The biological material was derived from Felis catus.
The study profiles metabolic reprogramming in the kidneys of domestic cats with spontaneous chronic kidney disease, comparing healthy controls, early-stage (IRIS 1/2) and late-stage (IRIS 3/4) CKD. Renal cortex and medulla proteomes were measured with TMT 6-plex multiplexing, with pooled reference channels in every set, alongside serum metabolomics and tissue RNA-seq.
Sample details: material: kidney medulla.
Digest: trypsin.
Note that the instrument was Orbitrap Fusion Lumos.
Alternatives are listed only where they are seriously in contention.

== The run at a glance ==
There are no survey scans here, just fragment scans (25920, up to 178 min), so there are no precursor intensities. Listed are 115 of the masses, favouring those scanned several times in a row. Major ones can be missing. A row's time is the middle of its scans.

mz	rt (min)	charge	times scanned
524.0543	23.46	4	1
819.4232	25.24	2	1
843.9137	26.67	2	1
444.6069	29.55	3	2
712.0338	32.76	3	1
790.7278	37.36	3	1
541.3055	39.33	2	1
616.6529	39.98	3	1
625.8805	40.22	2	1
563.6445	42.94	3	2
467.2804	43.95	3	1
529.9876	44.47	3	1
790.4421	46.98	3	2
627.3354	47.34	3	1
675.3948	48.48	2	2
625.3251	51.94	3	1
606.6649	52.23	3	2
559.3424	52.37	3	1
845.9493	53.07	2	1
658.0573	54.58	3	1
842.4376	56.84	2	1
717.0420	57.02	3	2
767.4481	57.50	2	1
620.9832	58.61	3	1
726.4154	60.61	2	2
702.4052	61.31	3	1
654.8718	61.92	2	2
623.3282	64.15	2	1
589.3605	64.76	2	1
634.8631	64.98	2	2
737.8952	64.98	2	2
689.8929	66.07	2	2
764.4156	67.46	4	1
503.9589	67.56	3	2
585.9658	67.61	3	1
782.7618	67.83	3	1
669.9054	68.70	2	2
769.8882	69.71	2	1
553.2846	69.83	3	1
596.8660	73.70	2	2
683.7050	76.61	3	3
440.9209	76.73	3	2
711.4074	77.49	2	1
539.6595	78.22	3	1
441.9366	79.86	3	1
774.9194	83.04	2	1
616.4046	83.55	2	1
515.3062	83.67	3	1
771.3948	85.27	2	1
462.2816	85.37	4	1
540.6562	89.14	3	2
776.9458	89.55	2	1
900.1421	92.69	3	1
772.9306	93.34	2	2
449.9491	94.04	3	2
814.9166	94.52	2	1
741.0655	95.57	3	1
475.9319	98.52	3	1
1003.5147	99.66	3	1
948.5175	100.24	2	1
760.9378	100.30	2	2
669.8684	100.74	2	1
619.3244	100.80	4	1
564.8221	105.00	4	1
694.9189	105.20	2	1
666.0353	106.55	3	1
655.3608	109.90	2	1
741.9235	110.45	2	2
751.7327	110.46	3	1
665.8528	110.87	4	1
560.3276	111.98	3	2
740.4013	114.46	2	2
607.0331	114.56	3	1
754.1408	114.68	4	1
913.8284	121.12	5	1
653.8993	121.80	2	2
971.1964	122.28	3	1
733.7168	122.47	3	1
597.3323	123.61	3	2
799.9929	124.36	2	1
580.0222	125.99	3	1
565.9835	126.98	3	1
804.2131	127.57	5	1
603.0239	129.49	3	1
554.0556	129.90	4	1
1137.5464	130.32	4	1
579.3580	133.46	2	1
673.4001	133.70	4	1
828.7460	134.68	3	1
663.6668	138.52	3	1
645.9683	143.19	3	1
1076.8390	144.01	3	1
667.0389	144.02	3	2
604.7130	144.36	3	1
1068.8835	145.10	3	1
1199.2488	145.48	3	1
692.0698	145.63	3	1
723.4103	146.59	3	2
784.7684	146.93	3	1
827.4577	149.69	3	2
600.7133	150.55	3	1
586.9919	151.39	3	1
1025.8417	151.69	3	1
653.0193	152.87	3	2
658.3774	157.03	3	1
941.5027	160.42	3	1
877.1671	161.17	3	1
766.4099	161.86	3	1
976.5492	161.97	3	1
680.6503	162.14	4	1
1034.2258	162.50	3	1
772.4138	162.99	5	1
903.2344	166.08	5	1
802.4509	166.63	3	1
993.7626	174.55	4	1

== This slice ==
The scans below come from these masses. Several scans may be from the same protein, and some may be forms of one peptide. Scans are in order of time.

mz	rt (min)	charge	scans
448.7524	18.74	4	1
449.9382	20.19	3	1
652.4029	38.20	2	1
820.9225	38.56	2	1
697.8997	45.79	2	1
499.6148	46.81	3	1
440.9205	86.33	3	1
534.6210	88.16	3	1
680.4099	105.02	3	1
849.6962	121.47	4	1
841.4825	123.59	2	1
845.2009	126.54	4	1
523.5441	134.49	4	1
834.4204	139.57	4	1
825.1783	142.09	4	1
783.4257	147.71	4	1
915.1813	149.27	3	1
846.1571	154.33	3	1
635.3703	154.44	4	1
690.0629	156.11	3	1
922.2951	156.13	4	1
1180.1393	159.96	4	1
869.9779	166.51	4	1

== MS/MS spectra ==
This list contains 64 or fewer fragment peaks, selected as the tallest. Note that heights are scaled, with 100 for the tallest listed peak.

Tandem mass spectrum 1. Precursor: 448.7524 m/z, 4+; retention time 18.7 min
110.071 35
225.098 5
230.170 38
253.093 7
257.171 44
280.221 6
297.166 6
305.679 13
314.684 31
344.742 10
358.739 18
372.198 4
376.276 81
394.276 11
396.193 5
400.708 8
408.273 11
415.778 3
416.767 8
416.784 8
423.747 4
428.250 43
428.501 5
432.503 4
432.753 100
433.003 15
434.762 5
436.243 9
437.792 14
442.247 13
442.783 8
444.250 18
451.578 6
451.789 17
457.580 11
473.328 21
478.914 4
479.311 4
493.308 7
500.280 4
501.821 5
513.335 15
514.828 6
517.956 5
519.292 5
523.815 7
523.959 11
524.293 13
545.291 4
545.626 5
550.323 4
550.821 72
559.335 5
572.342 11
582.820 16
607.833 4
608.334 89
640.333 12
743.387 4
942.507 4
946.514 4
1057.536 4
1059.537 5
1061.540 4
What each peak is: 110.07 (H immonium), 230.17 (cleaved tag), 257.17 (y2(2+)), 305.68 (y3-H2O(2+)), 314.68 (y3(2+)), 358.74 (b2(2+)), 372.20 (y4(2+)), 376.28 (y1), 408.27 (b3(2+)), 432.75 (precursor-CH4SO(4+)), 433.00 (precursor-CH4SO(4+) isotope), 442.78 (b4-H2O(2+)), 444.25 (precursor-H2O(4+)), 451.79 (b4(2+)), 513.34 (y2), 582.82 (b6(2+)), 640.33 (b7(2+)), 743.39 (y4)
Plausible peptides:
1) [+229.1629]-K[+229.1629]EVSM[+15.9949]DDHK[+229.1629]: secure, 99%
Protein: Sodium/potassium-transporting ATPase subunit alpha (ATP1A1, A0ABI8A2Q4)

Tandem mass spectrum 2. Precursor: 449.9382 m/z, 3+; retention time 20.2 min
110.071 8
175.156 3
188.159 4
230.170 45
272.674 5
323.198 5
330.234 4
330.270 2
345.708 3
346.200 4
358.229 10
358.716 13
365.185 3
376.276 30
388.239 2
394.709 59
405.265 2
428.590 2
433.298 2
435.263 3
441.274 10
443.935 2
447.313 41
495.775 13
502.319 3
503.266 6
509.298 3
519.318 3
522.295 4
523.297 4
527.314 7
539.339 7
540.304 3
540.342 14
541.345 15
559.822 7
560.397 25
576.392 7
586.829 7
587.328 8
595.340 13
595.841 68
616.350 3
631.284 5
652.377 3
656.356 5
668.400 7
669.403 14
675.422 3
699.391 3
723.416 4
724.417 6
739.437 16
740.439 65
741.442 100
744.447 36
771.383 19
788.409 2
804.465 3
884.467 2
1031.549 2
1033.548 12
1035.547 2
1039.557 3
What each peak is: 230.17 (cleaved tag), 272.67 (b3(2+)), 376.28 (y1), 388.24 (b2), 394.71 (b5(2+)), 443.94 (precursor-H2O(3+)), 447.31 (y2), 509.30 (y7(2+)), 527.31 (b3-NH3), 560.40 (y3), 656.36 (b4-NH3), 675.42 (y4), 771.38 (b5-NH3), 788.41 (b5), 804.47 (y5), 884.47 (b6-NH3)
Plausible peptides:
1) [+229.1629]-TGREDIAK[+229.1629]: secure, 99%
Protein: Aconitate hydratase, mitochondrial (ACO2, A0ABI8ADN6)

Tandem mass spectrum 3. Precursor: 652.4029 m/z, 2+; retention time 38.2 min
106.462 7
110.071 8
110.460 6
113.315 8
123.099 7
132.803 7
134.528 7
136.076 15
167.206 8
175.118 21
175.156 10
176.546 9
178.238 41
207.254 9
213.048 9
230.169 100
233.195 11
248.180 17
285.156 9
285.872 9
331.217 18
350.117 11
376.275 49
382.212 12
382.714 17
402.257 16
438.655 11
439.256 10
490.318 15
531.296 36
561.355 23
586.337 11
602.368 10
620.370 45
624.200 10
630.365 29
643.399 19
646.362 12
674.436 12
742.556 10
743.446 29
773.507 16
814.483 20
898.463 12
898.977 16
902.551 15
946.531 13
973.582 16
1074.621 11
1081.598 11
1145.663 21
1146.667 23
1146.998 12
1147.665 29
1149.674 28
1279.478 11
What each peak is: 230.17 (cleaved tag), 331.22 (b1), 376.28 (y1), 402.26 (b2), 490.32 (y2), 531.30 (b3), 561.36 (y3), 602.37 (a4), 630.37 (b4), 643.40 (precursor-H2O(2+)), 674.44 (y4), 743.45 (b5), 773.51 (y5), 814.48 (b6), 902.55 (y6), 973.58 (y7)
Plausible peptides:
1) [+229.1629]-TAEVLANK[+229.1629]: secure, 99%
Protein: AAA+ ATPase domain-containing protein (DYNC1H1, A0ABI7XU61)

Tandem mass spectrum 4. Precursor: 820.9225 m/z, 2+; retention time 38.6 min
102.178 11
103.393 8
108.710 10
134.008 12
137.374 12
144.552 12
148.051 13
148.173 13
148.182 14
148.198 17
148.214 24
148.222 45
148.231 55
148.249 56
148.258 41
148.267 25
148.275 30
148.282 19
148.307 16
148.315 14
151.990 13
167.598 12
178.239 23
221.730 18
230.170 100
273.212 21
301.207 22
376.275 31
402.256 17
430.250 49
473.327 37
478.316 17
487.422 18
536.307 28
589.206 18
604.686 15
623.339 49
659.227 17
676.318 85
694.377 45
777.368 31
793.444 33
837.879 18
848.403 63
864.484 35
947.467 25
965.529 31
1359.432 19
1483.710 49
What each peak is: 230.17 (cleaved tag), 273.21 (a1), 301.21 (b1), 376.28 (y1), 402.26 (a2), 430.25 (b2), 536.31 (y2), 623.34 (y3), 676.32 (b4), 694.38 (y4), 777.37 (b5), 793.44 (y5), 848.40 (b6), 864.48 (y6), 947.47 (b7), 965.53 (y7)
Plausible peptides:
1) [+229.1629]-AEMDTAVASC[+57.0215]K[+229.1629]: secure, 99%
Protein: methylmalonate-semialdehyde dehydrogenase (CoA acylating) (ALDH6A1, A0ABI8AAA9)

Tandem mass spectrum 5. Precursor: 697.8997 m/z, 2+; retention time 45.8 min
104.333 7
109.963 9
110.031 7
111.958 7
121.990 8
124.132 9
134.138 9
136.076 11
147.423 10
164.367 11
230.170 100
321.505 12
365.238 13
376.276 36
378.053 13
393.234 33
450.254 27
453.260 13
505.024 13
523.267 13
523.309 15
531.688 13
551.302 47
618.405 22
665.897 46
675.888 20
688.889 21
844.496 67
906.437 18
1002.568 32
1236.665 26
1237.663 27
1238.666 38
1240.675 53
What each peak is: 136.08 (Y immonium), 230.17 (cleaved tag), 365.24 (a1), 376.28 (y1), 393.23 (b1), 450.25 (b2), 523.31 (a3), 551.30 (b3), 618.41 (y3), 688.89 (precursor-H2O(2+)), 844.50 (y5), 906.44 (b6), 1002.57 (y7)
Plausible peptides:
1) [+229.1629]-YGTPEELK[+229.1629]: secure, 99%
Protein: 1,4-alpha-glucan-branching enzyme (GBE1, Q6T308)

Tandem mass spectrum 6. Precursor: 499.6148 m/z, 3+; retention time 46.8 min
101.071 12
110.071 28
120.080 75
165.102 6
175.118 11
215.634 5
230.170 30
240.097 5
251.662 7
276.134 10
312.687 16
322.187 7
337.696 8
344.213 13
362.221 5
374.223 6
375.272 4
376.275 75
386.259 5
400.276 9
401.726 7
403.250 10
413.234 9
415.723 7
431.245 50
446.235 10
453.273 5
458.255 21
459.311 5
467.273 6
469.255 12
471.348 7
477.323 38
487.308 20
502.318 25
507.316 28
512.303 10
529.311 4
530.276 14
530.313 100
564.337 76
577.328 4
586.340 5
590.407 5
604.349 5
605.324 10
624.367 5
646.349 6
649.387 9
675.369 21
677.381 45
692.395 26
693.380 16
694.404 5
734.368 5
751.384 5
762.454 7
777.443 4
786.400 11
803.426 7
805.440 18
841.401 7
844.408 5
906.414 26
What each peak is: 101.07 (Q immonium), 120.08 (F immonium), 230.17 (cleaved tag), 276.13 (internal-FQ), 344.21 (b1), 376.28 (y1), 403.25 (a2), 413.23 (b2-H2O), 431.25 (b2), 502.32 (a3), 507.32 (y2), 512.30 (b3-H2O), 530.31 (b3), 564.34 (y3), 649.39 (a4), 675.37 (y4-NH3), 677.38 (b4), 692.40 (y4), 777.44 (a5), 803.43 (y5-NH3), 805.44 (b5)
Plausible peptides:
1) [+229.1629]-NSVFQQGMK[+229.1629]: secure, 99%
Protein: Sodium/potassium-transporting ATPase subunit alpha (ATP1A1, A0ABI8A2Q4)

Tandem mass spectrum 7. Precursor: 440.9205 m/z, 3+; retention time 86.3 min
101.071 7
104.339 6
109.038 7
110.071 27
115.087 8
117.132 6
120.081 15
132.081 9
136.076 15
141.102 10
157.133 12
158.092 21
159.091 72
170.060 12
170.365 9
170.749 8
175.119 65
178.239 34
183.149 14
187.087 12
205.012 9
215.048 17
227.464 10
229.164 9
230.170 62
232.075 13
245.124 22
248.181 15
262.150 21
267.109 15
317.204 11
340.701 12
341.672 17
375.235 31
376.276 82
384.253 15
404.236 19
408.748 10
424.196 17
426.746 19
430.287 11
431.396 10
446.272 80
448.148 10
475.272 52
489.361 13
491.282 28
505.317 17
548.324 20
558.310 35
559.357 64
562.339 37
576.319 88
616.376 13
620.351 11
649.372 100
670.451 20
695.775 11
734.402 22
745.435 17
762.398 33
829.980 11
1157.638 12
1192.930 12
What each peak is: 158.09 (y1-NH3), 159.09 (W immonium), 175.12 (y1), 230.17 (cleaved tag), 245.12 (y2-NH3), 262.15 (y2), 317.20 (b1), 375.24 (y3), 404.24 (b2), 446.27 (y4), 475.27 (b3), 548.32 (a4), 558.31 (b4-H2O), 559.36 (y5), 576.32 (b4), 734.40 (a5), 745.44 (y6), 762.40 (b5)
Plausible peptides:
1) [+229.1629]-SSATWLALSR: secure, 99%
Protein: Sodium/potassium-transporting ATPase subunit alpha (ATP1A1, A0ABI8A2Q4)

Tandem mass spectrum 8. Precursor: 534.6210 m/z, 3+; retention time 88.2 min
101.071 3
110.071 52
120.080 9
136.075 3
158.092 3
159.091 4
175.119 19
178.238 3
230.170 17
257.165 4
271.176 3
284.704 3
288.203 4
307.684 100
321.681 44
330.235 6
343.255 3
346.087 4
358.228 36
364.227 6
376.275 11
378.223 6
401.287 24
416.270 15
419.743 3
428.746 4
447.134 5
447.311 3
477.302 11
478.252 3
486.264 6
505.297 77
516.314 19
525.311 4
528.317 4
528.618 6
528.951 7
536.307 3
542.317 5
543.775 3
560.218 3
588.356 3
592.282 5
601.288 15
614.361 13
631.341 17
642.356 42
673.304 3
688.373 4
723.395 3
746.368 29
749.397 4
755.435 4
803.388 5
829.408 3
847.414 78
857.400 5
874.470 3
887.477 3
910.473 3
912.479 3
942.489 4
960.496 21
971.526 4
What each peak is: 101.07 (Q immonium), 110.07 (H immonium), 120.08 (F immonium), 158.09 (y1-NH3), 175.12 (y1), 230.17 (cleaved tag), 271.18 (y2-NH3), 288.20 (y2), 321.68 (b3(2+)), 330.24 (a1), 346.09 (internal-DDD), 358.23 (b1), 378.22 (b4(2+)), 401.29 (y3), 419.74 (b5-H2O(2+)), 428.75 (b5(2+)), 447.13 (internal-TDDD), 477.30 (a2), 486.26 (b6(2+)), 505.30 (b2), 516.31 (y4), 528.62 (precursor-H2O(3+)), 528.95 (precursor-H2O(3+) isotope), 543.78 (b7(2+)), 592.28 (b8-H2O(2+)), 601.29 (b8(2+)), 614.36 (a3), 631.34 (y5), 642.36 (b3), 746.37 (y6), 755.44 (b4), 829.41 (y7-H2O), 847.41 (y7), 942.49 (y8-H2O), 960.50 (y8)
Plausible peptides:
1) [+229.1629]-QFHLTDDDLLR: secure, 99%
Protein: 1,4-alpha-glucan-branching enzyme (GBE1, Q6T308)

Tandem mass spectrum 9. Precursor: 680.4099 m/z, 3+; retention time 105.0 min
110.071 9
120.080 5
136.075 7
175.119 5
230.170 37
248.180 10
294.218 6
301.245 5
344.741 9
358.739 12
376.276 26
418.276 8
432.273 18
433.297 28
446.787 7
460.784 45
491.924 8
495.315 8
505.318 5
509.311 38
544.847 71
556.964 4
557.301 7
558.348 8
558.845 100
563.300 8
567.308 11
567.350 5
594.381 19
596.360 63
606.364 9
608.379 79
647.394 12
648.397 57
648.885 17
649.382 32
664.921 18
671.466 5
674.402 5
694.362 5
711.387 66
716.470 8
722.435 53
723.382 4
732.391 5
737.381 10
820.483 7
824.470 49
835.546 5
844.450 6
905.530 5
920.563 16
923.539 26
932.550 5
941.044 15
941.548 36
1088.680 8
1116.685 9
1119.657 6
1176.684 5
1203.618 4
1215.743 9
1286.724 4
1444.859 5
What each peak is: 120.08 (F immonium), 136.08 (Y immonium), 230.17 (cleaved tag), 294.22 (b1(2+)), 358.74 (b2(2+)), 376.28 (y1), 432.27 (b3(2+)), 433.30 (y2), 460.78 (b4(2+)), 509.31 (b5(2+)), 558.85 (b6(2+)), 596.36 (y3), 608.38 (b7(2+)), 664.92 (b8(2+)), 674.40 (precursor-H2O(3+)), 694.36 (y4-NH3), 711.39 (y4), 716.47 (b2), 722.44 (b9(2+)), 824.47 (y5), 835.55 (a3), 905.53 (y6-H2O), 920.56 (b4), 923.54 (y6), 1088.68 (a6), 1116.69 (b6), 1119.66 (y8), 1176.68 (y9), 1215.74 (b7)
Plausible peptides:
1) [+229.1629]-K[+229.1629]EFGPVVIDYGK[+229.1629]: secure, 99%
Protein: AAA+ ATPase domain-containing protein (DYNC1H1, A0ABI7XU61)

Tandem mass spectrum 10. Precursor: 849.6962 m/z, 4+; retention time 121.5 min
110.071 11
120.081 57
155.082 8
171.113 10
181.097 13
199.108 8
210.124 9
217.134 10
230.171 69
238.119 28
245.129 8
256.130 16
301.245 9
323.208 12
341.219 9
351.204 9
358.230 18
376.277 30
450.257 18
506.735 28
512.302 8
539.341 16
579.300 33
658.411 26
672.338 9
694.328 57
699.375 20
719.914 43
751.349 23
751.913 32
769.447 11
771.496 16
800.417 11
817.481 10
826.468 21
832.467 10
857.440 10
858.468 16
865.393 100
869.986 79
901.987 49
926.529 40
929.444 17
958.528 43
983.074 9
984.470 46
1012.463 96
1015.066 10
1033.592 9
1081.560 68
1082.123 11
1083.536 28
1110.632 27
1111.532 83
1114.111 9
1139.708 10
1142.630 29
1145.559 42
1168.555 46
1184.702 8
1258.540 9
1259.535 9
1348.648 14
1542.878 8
What each peak is: 120.08 (F immonium), 155.08 (internal-GP), 171.11 (internal-PT-CO), 181.10 (internal-PT-H2O), 199.11 (internal-PT), 230.17 (cleaved tag), 238.12 (internal-GPT-H2O), 256.13 (internal-GPT), 376.28 (y1), 450.26 (b2), 539.34 (y2), 579.30 (b3), 658.41 (internal-SNVK[+229.1629]), 694.33 (b4), 699.38 (y3), 719.91 (y8-CH4SO(2+)), 751.35 (b5), 751.91 (y8(2+)), 800.42 (y4), 826.47 (y10-CH4SO(2+)), 858.47 (y10(2+)), 865.39 (b6), 869.99 (y11-CH4SO(2+)), 901.99 (y11(2+)), 926.53 (y12-CH4SO(2+)), 929.44 (y5-H2O), 958.53 (y12(2+)), 983.07 (y13-CH4SO(2+)), 984.47 (a7), 1012.46 (b7), 1015.07 (y13(2+)), 1081.56 (y7-CH4SO), 1082.12 (y15-CH4SO(2+)), 1083.54 (a8), 1110.63 (y16-CH4SO(2+)), 1111.53 (b8), 1114.11 (y15(2+)), 1142.63 (y16(2+)), 1145.56 (y7), 1168.56 (b9), 1348.65 (b11-H2O)
Plausible peptides:
1) [+229.1629]-GYEN[+0.9840]GNFVGPTIISNVK[+229.1629]PTM[+15.9949]TC[+57.0215]YK[+229.1629] at M+1: probable, 90%
Protein: methylmalonate-semialdehyde dehydrogenase (CoA acylating) (ALDH6A1, A0ABI8AAA9)

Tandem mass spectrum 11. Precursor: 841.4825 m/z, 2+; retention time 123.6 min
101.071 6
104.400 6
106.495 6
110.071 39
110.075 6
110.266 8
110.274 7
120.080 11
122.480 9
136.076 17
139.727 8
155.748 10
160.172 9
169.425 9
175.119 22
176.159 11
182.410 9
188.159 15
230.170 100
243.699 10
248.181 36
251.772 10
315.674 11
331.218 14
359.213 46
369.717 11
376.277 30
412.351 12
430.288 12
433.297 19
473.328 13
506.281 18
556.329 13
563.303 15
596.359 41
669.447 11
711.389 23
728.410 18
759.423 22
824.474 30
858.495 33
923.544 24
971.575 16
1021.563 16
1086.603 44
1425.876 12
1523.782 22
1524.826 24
Against scan 9, the neutral mass is about 357.26 Da lighter. Shared peaks include scan 9's y1, y2, y3, y4, y5 and y6. Shifted by that mass: that scan's b2 to 359.21 (b1 here), b4 to 563.30 (b3 here), b6 to 759.42 (b5 here), b7 to 858.50 (b6 here).
What each peak is: 120.08 (F immonium), 136.08 (Y immonium), 230.17 (cleaved tag), 331.22 (a1), 359.21 (b1), 376.28 (y1), 433.30 (y2), 506.28 (b2), 563.30 (b3), 596.36 (y3), 711.39 (y4), 759.42 (b5), 824.47 (y5), 858.50 (b6), 923.54 (y6), 971.58 (b7), 1086.60 (b8)
Plausible peptides:
1) [+229.1629]-EFGPVVIDYGK[+229.1629]: secure, 99%
Protein: AAA+ ATPase domain-containing protein (DYNC1H1, A0ABI7XU61)

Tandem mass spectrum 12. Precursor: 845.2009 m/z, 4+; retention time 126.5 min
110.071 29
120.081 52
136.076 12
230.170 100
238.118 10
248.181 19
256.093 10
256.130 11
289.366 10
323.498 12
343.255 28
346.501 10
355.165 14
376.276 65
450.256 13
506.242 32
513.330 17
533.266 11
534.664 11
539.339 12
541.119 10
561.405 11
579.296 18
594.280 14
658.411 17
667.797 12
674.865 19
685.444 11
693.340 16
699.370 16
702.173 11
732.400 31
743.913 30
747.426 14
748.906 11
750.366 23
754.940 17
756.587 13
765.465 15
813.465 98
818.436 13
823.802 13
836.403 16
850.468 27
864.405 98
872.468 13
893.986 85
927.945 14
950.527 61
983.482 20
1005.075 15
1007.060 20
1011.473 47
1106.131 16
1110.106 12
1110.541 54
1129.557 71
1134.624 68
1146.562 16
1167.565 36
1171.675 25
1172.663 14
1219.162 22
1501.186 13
What each peak is: 120.08 (F immonium), 136.08 (Y immonium), 230.17 (cleaved tag), 238.12 (internal-GPT-H2O), 256.13 (internal-GPT), 376.28 (y1), 450.26 (b2), 539.34 (y2), 579.30 (b3), 658.41 (internal-SNVK[+229.1629]), 693.34 (b4), 699.37 (y3), 743.91 (y8(2+)), 750.37 (b5), 850.47 (y10(2+)), 864.41 (b6), 893.99 (y11(2+)), 950.53 (y12(2+)), 983.48 (a7), 1007.06 (y13(2+)), 1011.47 (b7), 1110.54 (b8), 1129.56 (y7), 1134.62 (y16(2+)), 1167.57 (b9)
Plausible peptides:
1) [+229.1629]-GYENGNFVGPTIISNVK[+229.1629]PTMTC[+57.0215]YK[+229.1629]: secure, 99%
Protein: methylmalonate-semialdehyde dehydrogenase (CoA acylating) (ALDH6A1, A0ABI8AAA9)

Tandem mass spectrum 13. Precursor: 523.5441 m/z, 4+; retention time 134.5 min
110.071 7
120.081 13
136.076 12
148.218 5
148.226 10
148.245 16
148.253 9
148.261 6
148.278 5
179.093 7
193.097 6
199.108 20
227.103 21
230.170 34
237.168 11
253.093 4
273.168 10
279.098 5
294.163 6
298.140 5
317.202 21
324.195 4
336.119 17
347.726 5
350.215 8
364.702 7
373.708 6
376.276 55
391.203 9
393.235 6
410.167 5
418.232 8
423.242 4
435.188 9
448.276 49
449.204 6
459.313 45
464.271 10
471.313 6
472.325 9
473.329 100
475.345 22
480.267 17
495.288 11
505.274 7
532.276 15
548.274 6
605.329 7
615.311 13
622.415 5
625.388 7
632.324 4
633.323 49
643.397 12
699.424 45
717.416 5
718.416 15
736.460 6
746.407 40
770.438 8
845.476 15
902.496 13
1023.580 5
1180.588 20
What each peak is: 136.08 (Y immonium), 199.11 (internal-PE-CO), 227.10 (internal-PE), 230.17 (cleaved tag), 237.17 (y2(2+)), 279.10 (internal-YD), 336.12 (internal-GYD), 350.22 (y4(2+)), 376.28 (y1), 418.23 (b2), 435.19 (internal-VGYD), 449.20 (internal-GYDL), 473.33 (y2), 532.28 (b3), 605.33 (a4), 615.31 (b4-H2O), 633.32 (b4), 699.42 (y4), 718.42 (a5), 746.41 (b5), 845.48 (b6), 902.50 (b7), 1180.59 (b9)
Plausible peptides:
1) [+229.1629]-GMNTLVGYDLVPEPK[+229.1629]: secure, 99%
Protein: Cytochrome c oxidase subunit 5A, mitochondrial (COX5A, A0ABI7ZZN3)

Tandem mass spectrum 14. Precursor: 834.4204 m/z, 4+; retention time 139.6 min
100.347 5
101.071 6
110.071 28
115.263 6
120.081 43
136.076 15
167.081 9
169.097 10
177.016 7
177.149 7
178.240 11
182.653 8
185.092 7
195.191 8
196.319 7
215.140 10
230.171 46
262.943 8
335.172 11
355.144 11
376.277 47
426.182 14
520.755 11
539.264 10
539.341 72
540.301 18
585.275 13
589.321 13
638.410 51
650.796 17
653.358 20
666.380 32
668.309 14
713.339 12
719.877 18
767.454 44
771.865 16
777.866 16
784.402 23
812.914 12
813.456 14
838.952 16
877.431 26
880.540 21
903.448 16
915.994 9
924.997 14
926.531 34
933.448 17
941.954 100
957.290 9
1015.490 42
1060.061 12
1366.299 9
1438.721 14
What each peak is: 110.07 (H immonium), 120.08 (F immonium), 136.08 (Y immonium), 230.17 (cleaved tag), 355.14 (internal-PPC[+57.0215]), 376.28 (y1), 426.18 (internal-PPC[+57.0215]A), 539.26 (internal-PPC[+57.0215]AI), 539.34 (y2), 589.32 (b8(2+)), 638.41 (y3), 653.36 (y9(2+)), 666.38 (b4), 668.31 (internal-PPC[+57.0215]AIE), 719.88 (b10(2+)), 767.45 (y4), 784.40 (b11(2+)), 812.91 (b12(2+)), 813.46 (b5), 877.43 (b13(2+)), 880.54 (y5), 926.53 (b6), 933.45 (b14-NH3(2+)), 941.95 (b14(2+)), 1015.49 (b15(2+))
Plausible peptides:
1) [+229.1629]-HALDFIHNFNEGEEFPPC[+57.0215]AIEVYK[+229.1629]: secure, 99%
Protein: Aspartoacylase (ASPA, A0ABI7ZW34)

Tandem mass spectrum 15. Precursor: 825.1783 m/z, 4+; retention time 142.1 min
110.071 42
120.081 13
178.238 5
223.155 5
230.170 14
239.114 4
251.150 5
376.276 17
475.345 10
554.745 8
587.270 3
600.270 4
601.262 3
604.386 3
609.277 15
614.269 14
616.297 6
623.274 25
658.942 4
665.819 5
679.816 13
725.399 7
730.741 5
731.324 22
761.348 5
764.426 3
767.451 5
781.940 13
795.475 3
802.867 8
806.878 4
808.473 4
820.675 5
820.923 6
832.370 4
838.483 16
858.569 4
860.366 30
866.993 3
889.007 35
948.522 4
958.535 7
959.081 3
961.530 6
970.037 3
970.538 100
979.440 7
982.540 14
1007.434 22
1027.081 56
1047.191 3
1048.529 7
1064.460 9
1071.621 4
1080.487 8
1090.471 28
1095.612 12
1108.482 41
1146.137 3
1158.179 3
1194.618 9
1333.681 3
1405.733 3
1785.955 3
What each peak is: none made
Plausible peptides: no reliable match

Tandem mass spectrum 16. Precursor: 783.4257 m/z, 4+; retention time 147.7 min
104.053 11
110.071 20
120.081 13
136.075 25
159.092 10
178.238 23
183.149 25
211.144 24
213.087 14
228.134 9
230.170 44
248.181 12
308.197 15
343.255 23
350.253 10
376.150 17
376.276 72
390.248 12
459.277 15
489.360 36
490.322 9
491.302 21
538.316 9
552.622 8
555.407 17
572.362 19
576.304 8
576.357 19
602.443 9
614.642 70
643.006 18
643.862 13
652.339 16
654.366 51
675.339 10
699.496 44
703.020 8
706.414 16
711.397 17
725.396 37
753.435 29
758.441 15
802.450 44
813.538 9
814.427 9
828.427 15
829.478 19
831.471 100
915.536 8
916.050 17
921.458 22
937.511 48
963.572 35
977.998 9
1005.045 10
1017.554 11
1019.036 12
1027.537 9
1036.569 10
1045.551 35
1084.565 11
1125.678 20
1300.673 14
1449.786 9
What each peak is: 104.05 (M immonium), 136.08 (Y immonium), 230.17 (cleaved tag), 376.15 (internal-PDY), 376.28 (y1), 491.30 (y2), 538.32 (b5(2+)), 643.86 (b7(2+)), 654.37 (y3), 725.40 (b8(2+)), 753.44 (y4), 831.47 (b10(2+)), 937.51 (b12(2+)), 963.57 (y6), 1019.04 (b13(2+)), 1084.57 (b14(2+)), 1449.79 (b8)
Plausible peptides:
1) [+229.1629]-MDLEK[+229.1629]PNYIVPDYMPLVYDK[+229.1629]: secure, 99%
Protein: AAA+ ATPase domain-containing protein (DYNC1H1, A0ABI7XU61)

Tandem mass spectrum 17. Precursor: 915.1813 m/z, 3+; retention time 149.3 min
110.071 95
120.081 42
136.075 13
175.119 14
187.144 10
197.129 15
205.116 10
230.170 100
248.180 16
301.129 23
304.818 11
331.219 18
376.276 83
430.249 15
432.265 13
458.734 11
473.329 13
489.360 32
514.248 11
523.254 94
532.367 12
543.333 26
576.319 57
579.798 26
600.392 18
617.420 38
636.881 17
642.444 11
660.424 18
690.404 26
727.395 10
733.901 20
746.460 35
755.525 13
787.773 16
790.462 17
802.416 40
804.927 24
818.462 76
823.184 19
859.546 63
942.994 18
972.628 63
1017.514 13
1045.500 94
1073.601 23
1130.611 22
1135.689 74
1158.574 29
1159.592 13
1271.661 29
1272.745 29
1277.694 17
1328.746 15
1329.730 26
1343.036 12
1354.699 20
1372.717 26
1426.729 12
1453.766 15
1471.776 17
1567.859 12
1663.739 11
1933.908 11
What each peak is: 110.07 (H immonium), 136.08 (Y immonium), 230.17 (cleaved tag), 301.13 (internal-HY), 331.22 (b1), 376.28 (y1), 432.27 (b2), 489.36 (y2), 576.32 (b4), 600.39 (y3-NH3), 617.42 (y3), 636.88 (y8(2+)), 746.46 (y4), 802.42 (b6), 804.93 (b13(2+)), 859.55 (y5), 942.99 (b15(2+)), 972.63 (y6), 1045.50 (b8), 1135.69 (y7), 1158.57 (b9), 1271.66 (b10), 1272.75 (y8), 1354.70 (b11-H2O), 1372.72 (b11), 1453.77 (b12-H2O), 1471.78 (b12)
Plausible peptides:
1) [+229.1629]-TTGSPENEILTVHYLLEQIK[+229.1629]: secure, 99%
Protein: Endoplasmic reticulum metallopeptidase 1 (ERMP1, A0ABI7WP20)

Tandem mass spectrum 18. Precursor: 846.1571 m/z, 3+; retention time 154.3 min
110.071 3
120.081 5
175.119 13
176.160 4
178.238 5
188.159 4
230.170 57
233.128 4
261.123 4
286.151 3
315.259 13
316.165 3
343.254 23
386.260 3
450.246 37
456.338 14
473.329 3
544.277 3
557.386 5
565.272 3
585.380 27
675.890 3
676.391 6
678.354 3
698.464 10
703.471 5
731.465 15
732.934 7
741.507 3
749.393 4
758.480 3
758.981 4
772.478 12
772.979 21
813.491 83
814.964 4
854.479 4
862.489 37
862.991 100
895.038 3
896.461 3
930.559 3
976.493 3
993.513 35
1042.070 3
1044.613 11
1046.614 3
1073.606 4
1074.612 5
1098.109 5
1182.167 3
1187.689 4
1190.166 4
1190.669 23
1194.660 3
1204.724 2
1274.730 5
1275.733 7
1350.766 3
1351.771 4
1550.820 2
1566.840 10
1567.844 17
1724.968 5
What each peak is: 120.08 (F immonium), 175.12 (y1), 230.17 (cleaved tag), 233.13 (internal-PY-CO), 261.12 (internal-PY), 286.15 (y2-NH3), 315.26 (a1), 316.17 (internal-PFA), 343.25 (b1), 450.25 (y3), 456.34 (b2), 544.28 (internal-PFALD), 557.39 (a3), 565.27 (y4), 585.38 (b3), 675.89 (y9(2+)), 678.35 (y5), 698.46 (b4), 731.47 (internal-PYLK[+229.1629]), 749.39 (y6), 772.48 (b9(2+)), 772.98 (b9(2+) isotope), 813.49 (b5), 862.49 (y12(2+)), 896.46 (y7), 976.49 (y8-NH3), 993.51 (y8), 1073.61 (b7), 1074.61 (b7 isotope), 1350.77 (y9), 1351.77 (y9 isotope)
Plausible peptides:
1) [+229.1629]-LLELDPYLK[+229.1629]PFALDFQR: secure, 99%
Protein: 1,4-alpha-glucan-branching enzyme (GBE1, Q6T308)

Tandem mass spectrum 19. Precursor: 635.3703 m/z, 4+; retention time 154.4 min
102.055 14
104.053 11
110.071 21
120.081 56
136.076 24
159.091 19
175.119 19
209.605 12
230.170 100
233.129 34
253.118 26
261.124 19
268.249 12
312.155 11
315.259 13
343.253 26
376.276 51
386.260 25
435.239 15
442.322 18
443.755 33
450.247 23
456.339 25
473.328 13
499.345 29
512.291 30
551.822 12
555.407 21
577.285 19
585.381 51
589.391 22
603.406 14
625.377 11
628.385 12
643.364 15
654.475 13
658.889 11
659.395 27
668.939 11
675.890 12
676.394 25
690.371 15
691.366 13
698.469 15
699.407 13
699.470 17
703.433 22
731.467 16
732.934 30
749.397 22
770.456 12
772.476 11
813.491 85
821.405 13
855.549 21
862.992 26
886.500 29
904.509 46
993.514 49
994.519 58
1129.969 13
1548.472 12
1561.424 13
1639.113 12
What each peak is: 102.06 (E immonium), 120.08 (F immonium), 136.08 (Y immonium), 175.12 (y1), 230.17 (cleaved tag), 315.26 (a1), 343.25 (b1), 450.25 (y3), 456.34 (b2), 585.38 (b3), 675.89 (y9(2+)), 676.39 (y9(2+) isotope), 698.47 (b4), 699.47 (b4 isotope), 731.47 (internal-PYLK[+229.1629]), 749.40 (y6), 772.48 (b9(2+)), 813.49 (b5), 993.51 (y8), 994.52 (y8 isotope)
Plausible peptides:
1) [+229.1629]-LLELDPYLK[+229.1629]PFALDFQR at M+2: secure, 99%
Protein: 1,4-alpha-glucan-branching enzyme (GBE1, Q6T308)

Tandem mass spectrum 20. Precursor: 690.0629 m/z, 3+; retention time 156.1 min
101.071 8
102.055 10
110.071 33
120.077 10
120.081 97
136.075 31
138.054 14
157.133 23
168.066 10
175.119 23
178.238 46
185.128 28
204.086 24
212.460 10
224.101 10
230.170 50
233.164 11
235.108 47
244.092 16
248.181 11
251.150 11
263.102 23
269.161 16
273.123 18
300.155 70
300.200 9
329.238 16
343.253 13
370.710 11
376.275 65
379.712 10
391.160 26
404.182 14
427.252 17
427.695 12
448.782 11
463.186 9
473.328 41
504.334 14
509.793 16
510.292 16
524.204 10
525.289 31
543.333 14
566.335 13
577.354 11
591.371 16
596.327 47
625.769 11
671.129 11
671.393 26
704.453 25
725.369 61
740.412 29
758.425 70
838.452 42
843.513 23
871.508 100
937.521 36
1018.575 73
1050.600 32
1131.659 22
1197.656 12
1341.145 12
What each peak is: 102.06 (E immonium), 110.07 (H immonium), 120.08 (F immonium), 175.12 (y1), 230.17 (cleaved tag), 329.24 (b1), 525.29 (y5), 596.33 (y6), 671.39 (b4), 725.37 (y7), 740.41 (b5-H2O), 758.43 (b5), 838.45 (y8), 843.51 (a6), 871.51 (b6), 937.52 (y9), 1018.58 (b7), 1050.60 (y10), 1131.66 (b8)
Plausible peptides:
1) [+229.1629]-VNIDSIFIVLEAGVGHR: secure, 99%
Protein: Vacuolar protein sorting 13 homolog A (VPS13A, A0ABI7YWS2)

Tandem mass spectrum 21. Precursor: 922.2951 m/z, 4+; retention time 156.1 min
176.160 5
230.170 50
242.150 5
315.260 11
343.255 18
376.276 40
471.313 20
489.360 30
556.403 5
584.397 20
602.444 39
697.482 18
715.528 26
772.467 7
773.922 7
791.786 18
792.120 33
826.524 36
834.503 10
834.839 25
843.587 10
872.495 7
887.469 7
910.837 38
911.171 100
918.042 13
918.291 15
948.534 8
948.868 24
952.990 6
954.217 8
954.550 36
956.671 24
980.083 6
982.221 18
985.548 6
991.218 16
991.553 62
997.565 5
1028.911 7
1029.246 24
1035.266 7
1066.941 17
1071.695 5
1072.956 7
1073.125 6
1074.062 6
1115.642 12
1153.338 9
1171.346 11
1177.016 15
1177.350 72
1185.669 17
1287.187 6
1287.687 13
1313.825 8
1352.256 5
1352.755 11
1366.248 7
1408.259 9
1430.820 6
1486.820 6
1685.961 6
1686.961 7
What each peak is: 230.17 (cleaved tag), 242.15 (internal-QL), 315.26 (a1), 343.26 (b1), 376.28 (y1), 471.31 (b2), 489.36 (y2), 556.40 (a3), 584.40 (b3), 602.44 (y3), 697.48 (b4), 715.53 (y4), 791.79 (b14(3+)), 792.12 (b14(3+) isotope), 826.52 (b5), 834.50 (y15(3+)), 834.84 (y15(3+) isotope), 843.59 (y5), 872.50 (b16(3+)), 910.84 (b17(3+)), 911.17 (b17(3+) isotope), 918.04 (precursor-NH3(4+)), 918.29 (precursor-NH3(4+) isotope), 948.53 (b18(3+)), 948.87 (b18(3+) isotope), 954.22 (y18(3+)), 956.67 (y6), 991.22 (b19(3+)), 1028.91 (b20(3+)), 1029.25 (b20(3+) isotope), 1071.70 (y7), 1185.67 (b8), 1313.83 (y9), 1430.82 (y18(2+))
Plausible peptides:
1) [+229.1629]-LQLLEPFDK[+229.1629]WDGK[+229.1629]DLEDLQILIK[+229.1629]: secure, 99%
Protein: Aconitate hydratase, mitochondrial (ACO2, A0ABI8ADN6)

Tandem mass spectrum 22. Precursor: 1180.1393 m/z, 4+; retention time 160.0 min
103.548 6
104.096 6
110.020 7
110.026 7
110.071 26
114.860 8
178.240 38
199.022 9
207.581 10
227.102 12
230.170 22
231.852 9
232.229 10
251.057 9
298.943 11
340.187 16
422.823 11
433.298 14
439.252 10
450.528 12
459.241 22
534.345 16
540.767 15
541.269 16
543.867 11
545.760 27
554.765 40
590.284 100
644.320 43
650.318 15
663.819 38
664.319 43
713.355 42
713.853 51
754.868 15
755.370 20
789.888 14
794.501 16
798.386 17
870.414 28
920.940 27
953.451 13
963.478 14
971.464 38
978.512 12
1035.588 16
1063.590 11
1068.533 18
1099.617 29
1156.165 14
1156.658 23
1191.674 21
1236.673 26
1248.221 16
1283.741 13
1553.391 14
What each peak is: 110.07 (H immonium), 227.10 (internal-PE), 230.17 (cleaved tag), 340.19 (internal-PEI), 433.30 (y2), 459.24 (b2), 534.35 (y3), 545.76 (b8-H2O(2+)), 554.77 (b8(2+)), 590.28 (b9(2+)), 644.32 (b4), 663.82 (b10(2+)), 664.32 (b10(2+) isotope), 713.36 (b11(2+)), 713.85 (b11(2+) isotope), 754.87 (b12-H2O(2+)), 755.37 (b12-NH3(2+)), 794.50 (y5), 798.39 (b13-H2O(2+)), 870.41 (b6), 953.45 (b7-H2O), 971.46 (b7), 1035.59 (y25(3+)), 1063.59 (y15(2+)), 1068.53 (b18-NH3(2+)), 1236.67 (y9)
Plausible peptides:
1) [+229.1629]-NDANPETHAFVTSPEIVTALAIAGTLK[+229.1629]FNPETDFLTGK[+229.1629]: probable, 90%
Protein: Aconitate hydratase, mitochondrial (ACO2, A0ABI8ADN6)

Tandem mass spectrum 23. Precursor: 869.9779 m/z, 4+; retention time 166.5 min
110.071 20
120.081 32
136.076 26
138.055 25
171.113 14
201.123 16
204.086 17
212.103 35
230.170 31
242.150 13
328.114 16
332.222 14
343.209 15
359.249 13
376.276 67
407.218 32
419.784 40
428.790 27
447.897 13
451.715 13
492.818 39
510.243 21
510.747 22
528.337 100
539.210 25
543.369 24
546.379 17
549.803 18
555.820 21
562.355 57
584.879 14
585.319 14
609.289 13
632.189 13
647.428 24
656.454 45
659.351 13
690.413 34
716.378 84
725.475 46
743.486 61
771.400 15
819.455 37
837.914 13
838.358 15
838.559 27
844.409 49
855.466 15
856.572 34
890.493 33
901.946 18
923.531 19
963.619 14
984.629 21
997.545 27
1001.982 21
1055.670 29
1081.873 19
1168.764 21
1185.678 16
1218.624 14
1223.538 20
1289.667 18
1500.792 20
What each peak is: 230.17 (cleaved tag), 328.11 (internal-PDD), 359.25 (y1-NH3), 376.28 (y1), 539.21 (internal-PNPDD), 543.37 (b3), 562.36 (y2), 609.29 (internal-PDDPLA), 656.45 (b4), 690.41 (y3), 725.48 (b5-H2O), 743.49 (b5), 819.46 (y4), 838.56 (b6-H2O), 856.57 (b6), 890.49 (y5), 984.63 (b7), 1055.67 (b8), 1218.62 (y8), 1289.67 (y9)
Plausible peptides:
1) [+229.1629]-TVLLSIQALLSAPNPDDPLANDVAEQWK[+229.1629]: secure, 99%
Protein: Ubiquitin conjugating enzyme E2 N (UBE2N, A0ABI7ZMK5)

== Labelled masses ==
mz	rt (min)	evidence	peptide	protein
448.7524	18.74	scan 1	[+229.1629]-K[+229.1629]EVSM[+15.9949]DDHK[+229.1629]	ATP1A1
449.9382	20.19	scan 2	[+229.1629]-TGREDIAK[+229.1629]	ACO2
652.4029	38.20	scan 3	[+229.1629]-TAEVLANK[+229.1629]	DYNC1H1
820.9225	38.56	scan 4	[+229.1629]-AEMDTAVASC[+57.0215]K[+229.1629]	ALDH6A1
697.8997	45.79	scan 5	[+229.1629]-YGTPEELK[+229.1629]	GBE1
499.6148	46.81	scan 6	[+229.1629]-NSVFQQGMK[+229.1629]	ATP1A1
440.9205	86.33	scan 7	[+229.1629]-SSATWLALSR	ATP1A1
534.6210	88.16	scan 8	[+229.1629]-QFHLTDDDLLR	GBE1
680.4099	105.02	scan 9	[+229.1629]-K[+229.1629]EFGPVVIDYGK[+229.1629]	DYNC1H1
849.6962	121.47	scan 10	[+229.1629]-GYEN[+0.9840]GNFVGPTIISNVK[+229.1629]PTM[+15.9949]TC[+57.0215]YK[+229.1629] at M+1	ALDH6A1
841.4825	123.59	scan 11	[+229.1629]-EFGPVVIDYGK[+229.1629]	DYNC1H1
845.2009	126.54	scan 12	[+229.1629]-GYENGNFVGPTIISNVK[+229.1629]PTMTC[+57.0215]YK[+229.1629]	ALDH6A1
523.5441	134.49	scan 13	[+229.1629]-GMNTLVGYDLVPEPK[+229.1629]	COX5A
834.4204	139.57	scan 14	[+229.1629]-HALDFIHNFNEGEEFPPC[+57.0215]AIEVYK[+229.1629]	ASPA
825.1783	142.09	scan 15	no label	-
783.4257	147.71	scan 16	[+229.1629]-MDLEK[+229.1629]PNYIVPDYMPLVYDK[+229.1629]	DYNC1H1
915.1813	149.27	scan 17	[+229.1629]-TTGSPENEILTVHYLLEQIK[+229.1629]	ERMP1
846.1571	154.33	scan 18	[+229.1629]-LLELDPYLK[+229.1629]PFALDFQR	GBE1
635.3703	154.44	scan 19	[+229.1629]-LLELDPYLK[+229.1629]PFALDFQR at M+2	GBE1
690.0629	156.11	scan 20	[+229.1629]-VNIDSIFIVLEAGVGHR	VPS13A
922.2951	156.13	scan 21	[+229.1629]-LQLLEPFDK[+229.1629]WDGK[+229.1629]DLEDLQILIK[+229.1629]	ACO2
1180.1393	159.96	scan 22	[+229.1629]-NDANPETHAFVTSPEIVTALAIAGTLK[+229.1629]FNPETDFLTGK[+229.1629]	ACO2
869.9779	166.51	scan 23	[+229.1629]-TVLLSIQALLSAPNPDDPLANDVAEQWK[+229.1629]	UBE2N

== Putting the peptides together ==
- Scans 1, 6 and 7: 3 peptides of Sodium/potassium-transporting ATPase subunit alpha (ATP1A1, A0ABI8A2Q4). These scans cover residues 67-75, 444-453 and 972-980 of its 1075 residues.
- Scans 2, 21 and 22: 3 peptides of Aconitate hydratase, mitochondrial (ACO2, A0ABI8ADN6). These scans cover residues 317-324, 487-524 and 572-594 of its 788 residues.
- Scans 3, 9, 11 and 16: 4 peptides of AAA+ ATPase domain-containing protein (DYNC1H1, A0ABI7XU61). These scans cover residues 1100-1111, 2061-2068 and 3113-3132 of its 4447 residues.
- Scans 4, 10 and 12: 2 peptides of methylmalonate-semialdehyde dehydrogenase (CoA acylating) (ALDH6A1, A0ABI8AAA9). These scans cover residues 112-122 and 427-450 of its 570 residues.
- Scans 5, 8, 18 and 19: 3 peptides of 1,4-alpha-glucan-branching enzyme (GBE1, Q6T308). These scans cover residues 28-44, 260-267 and 563-573 of its 699 residues.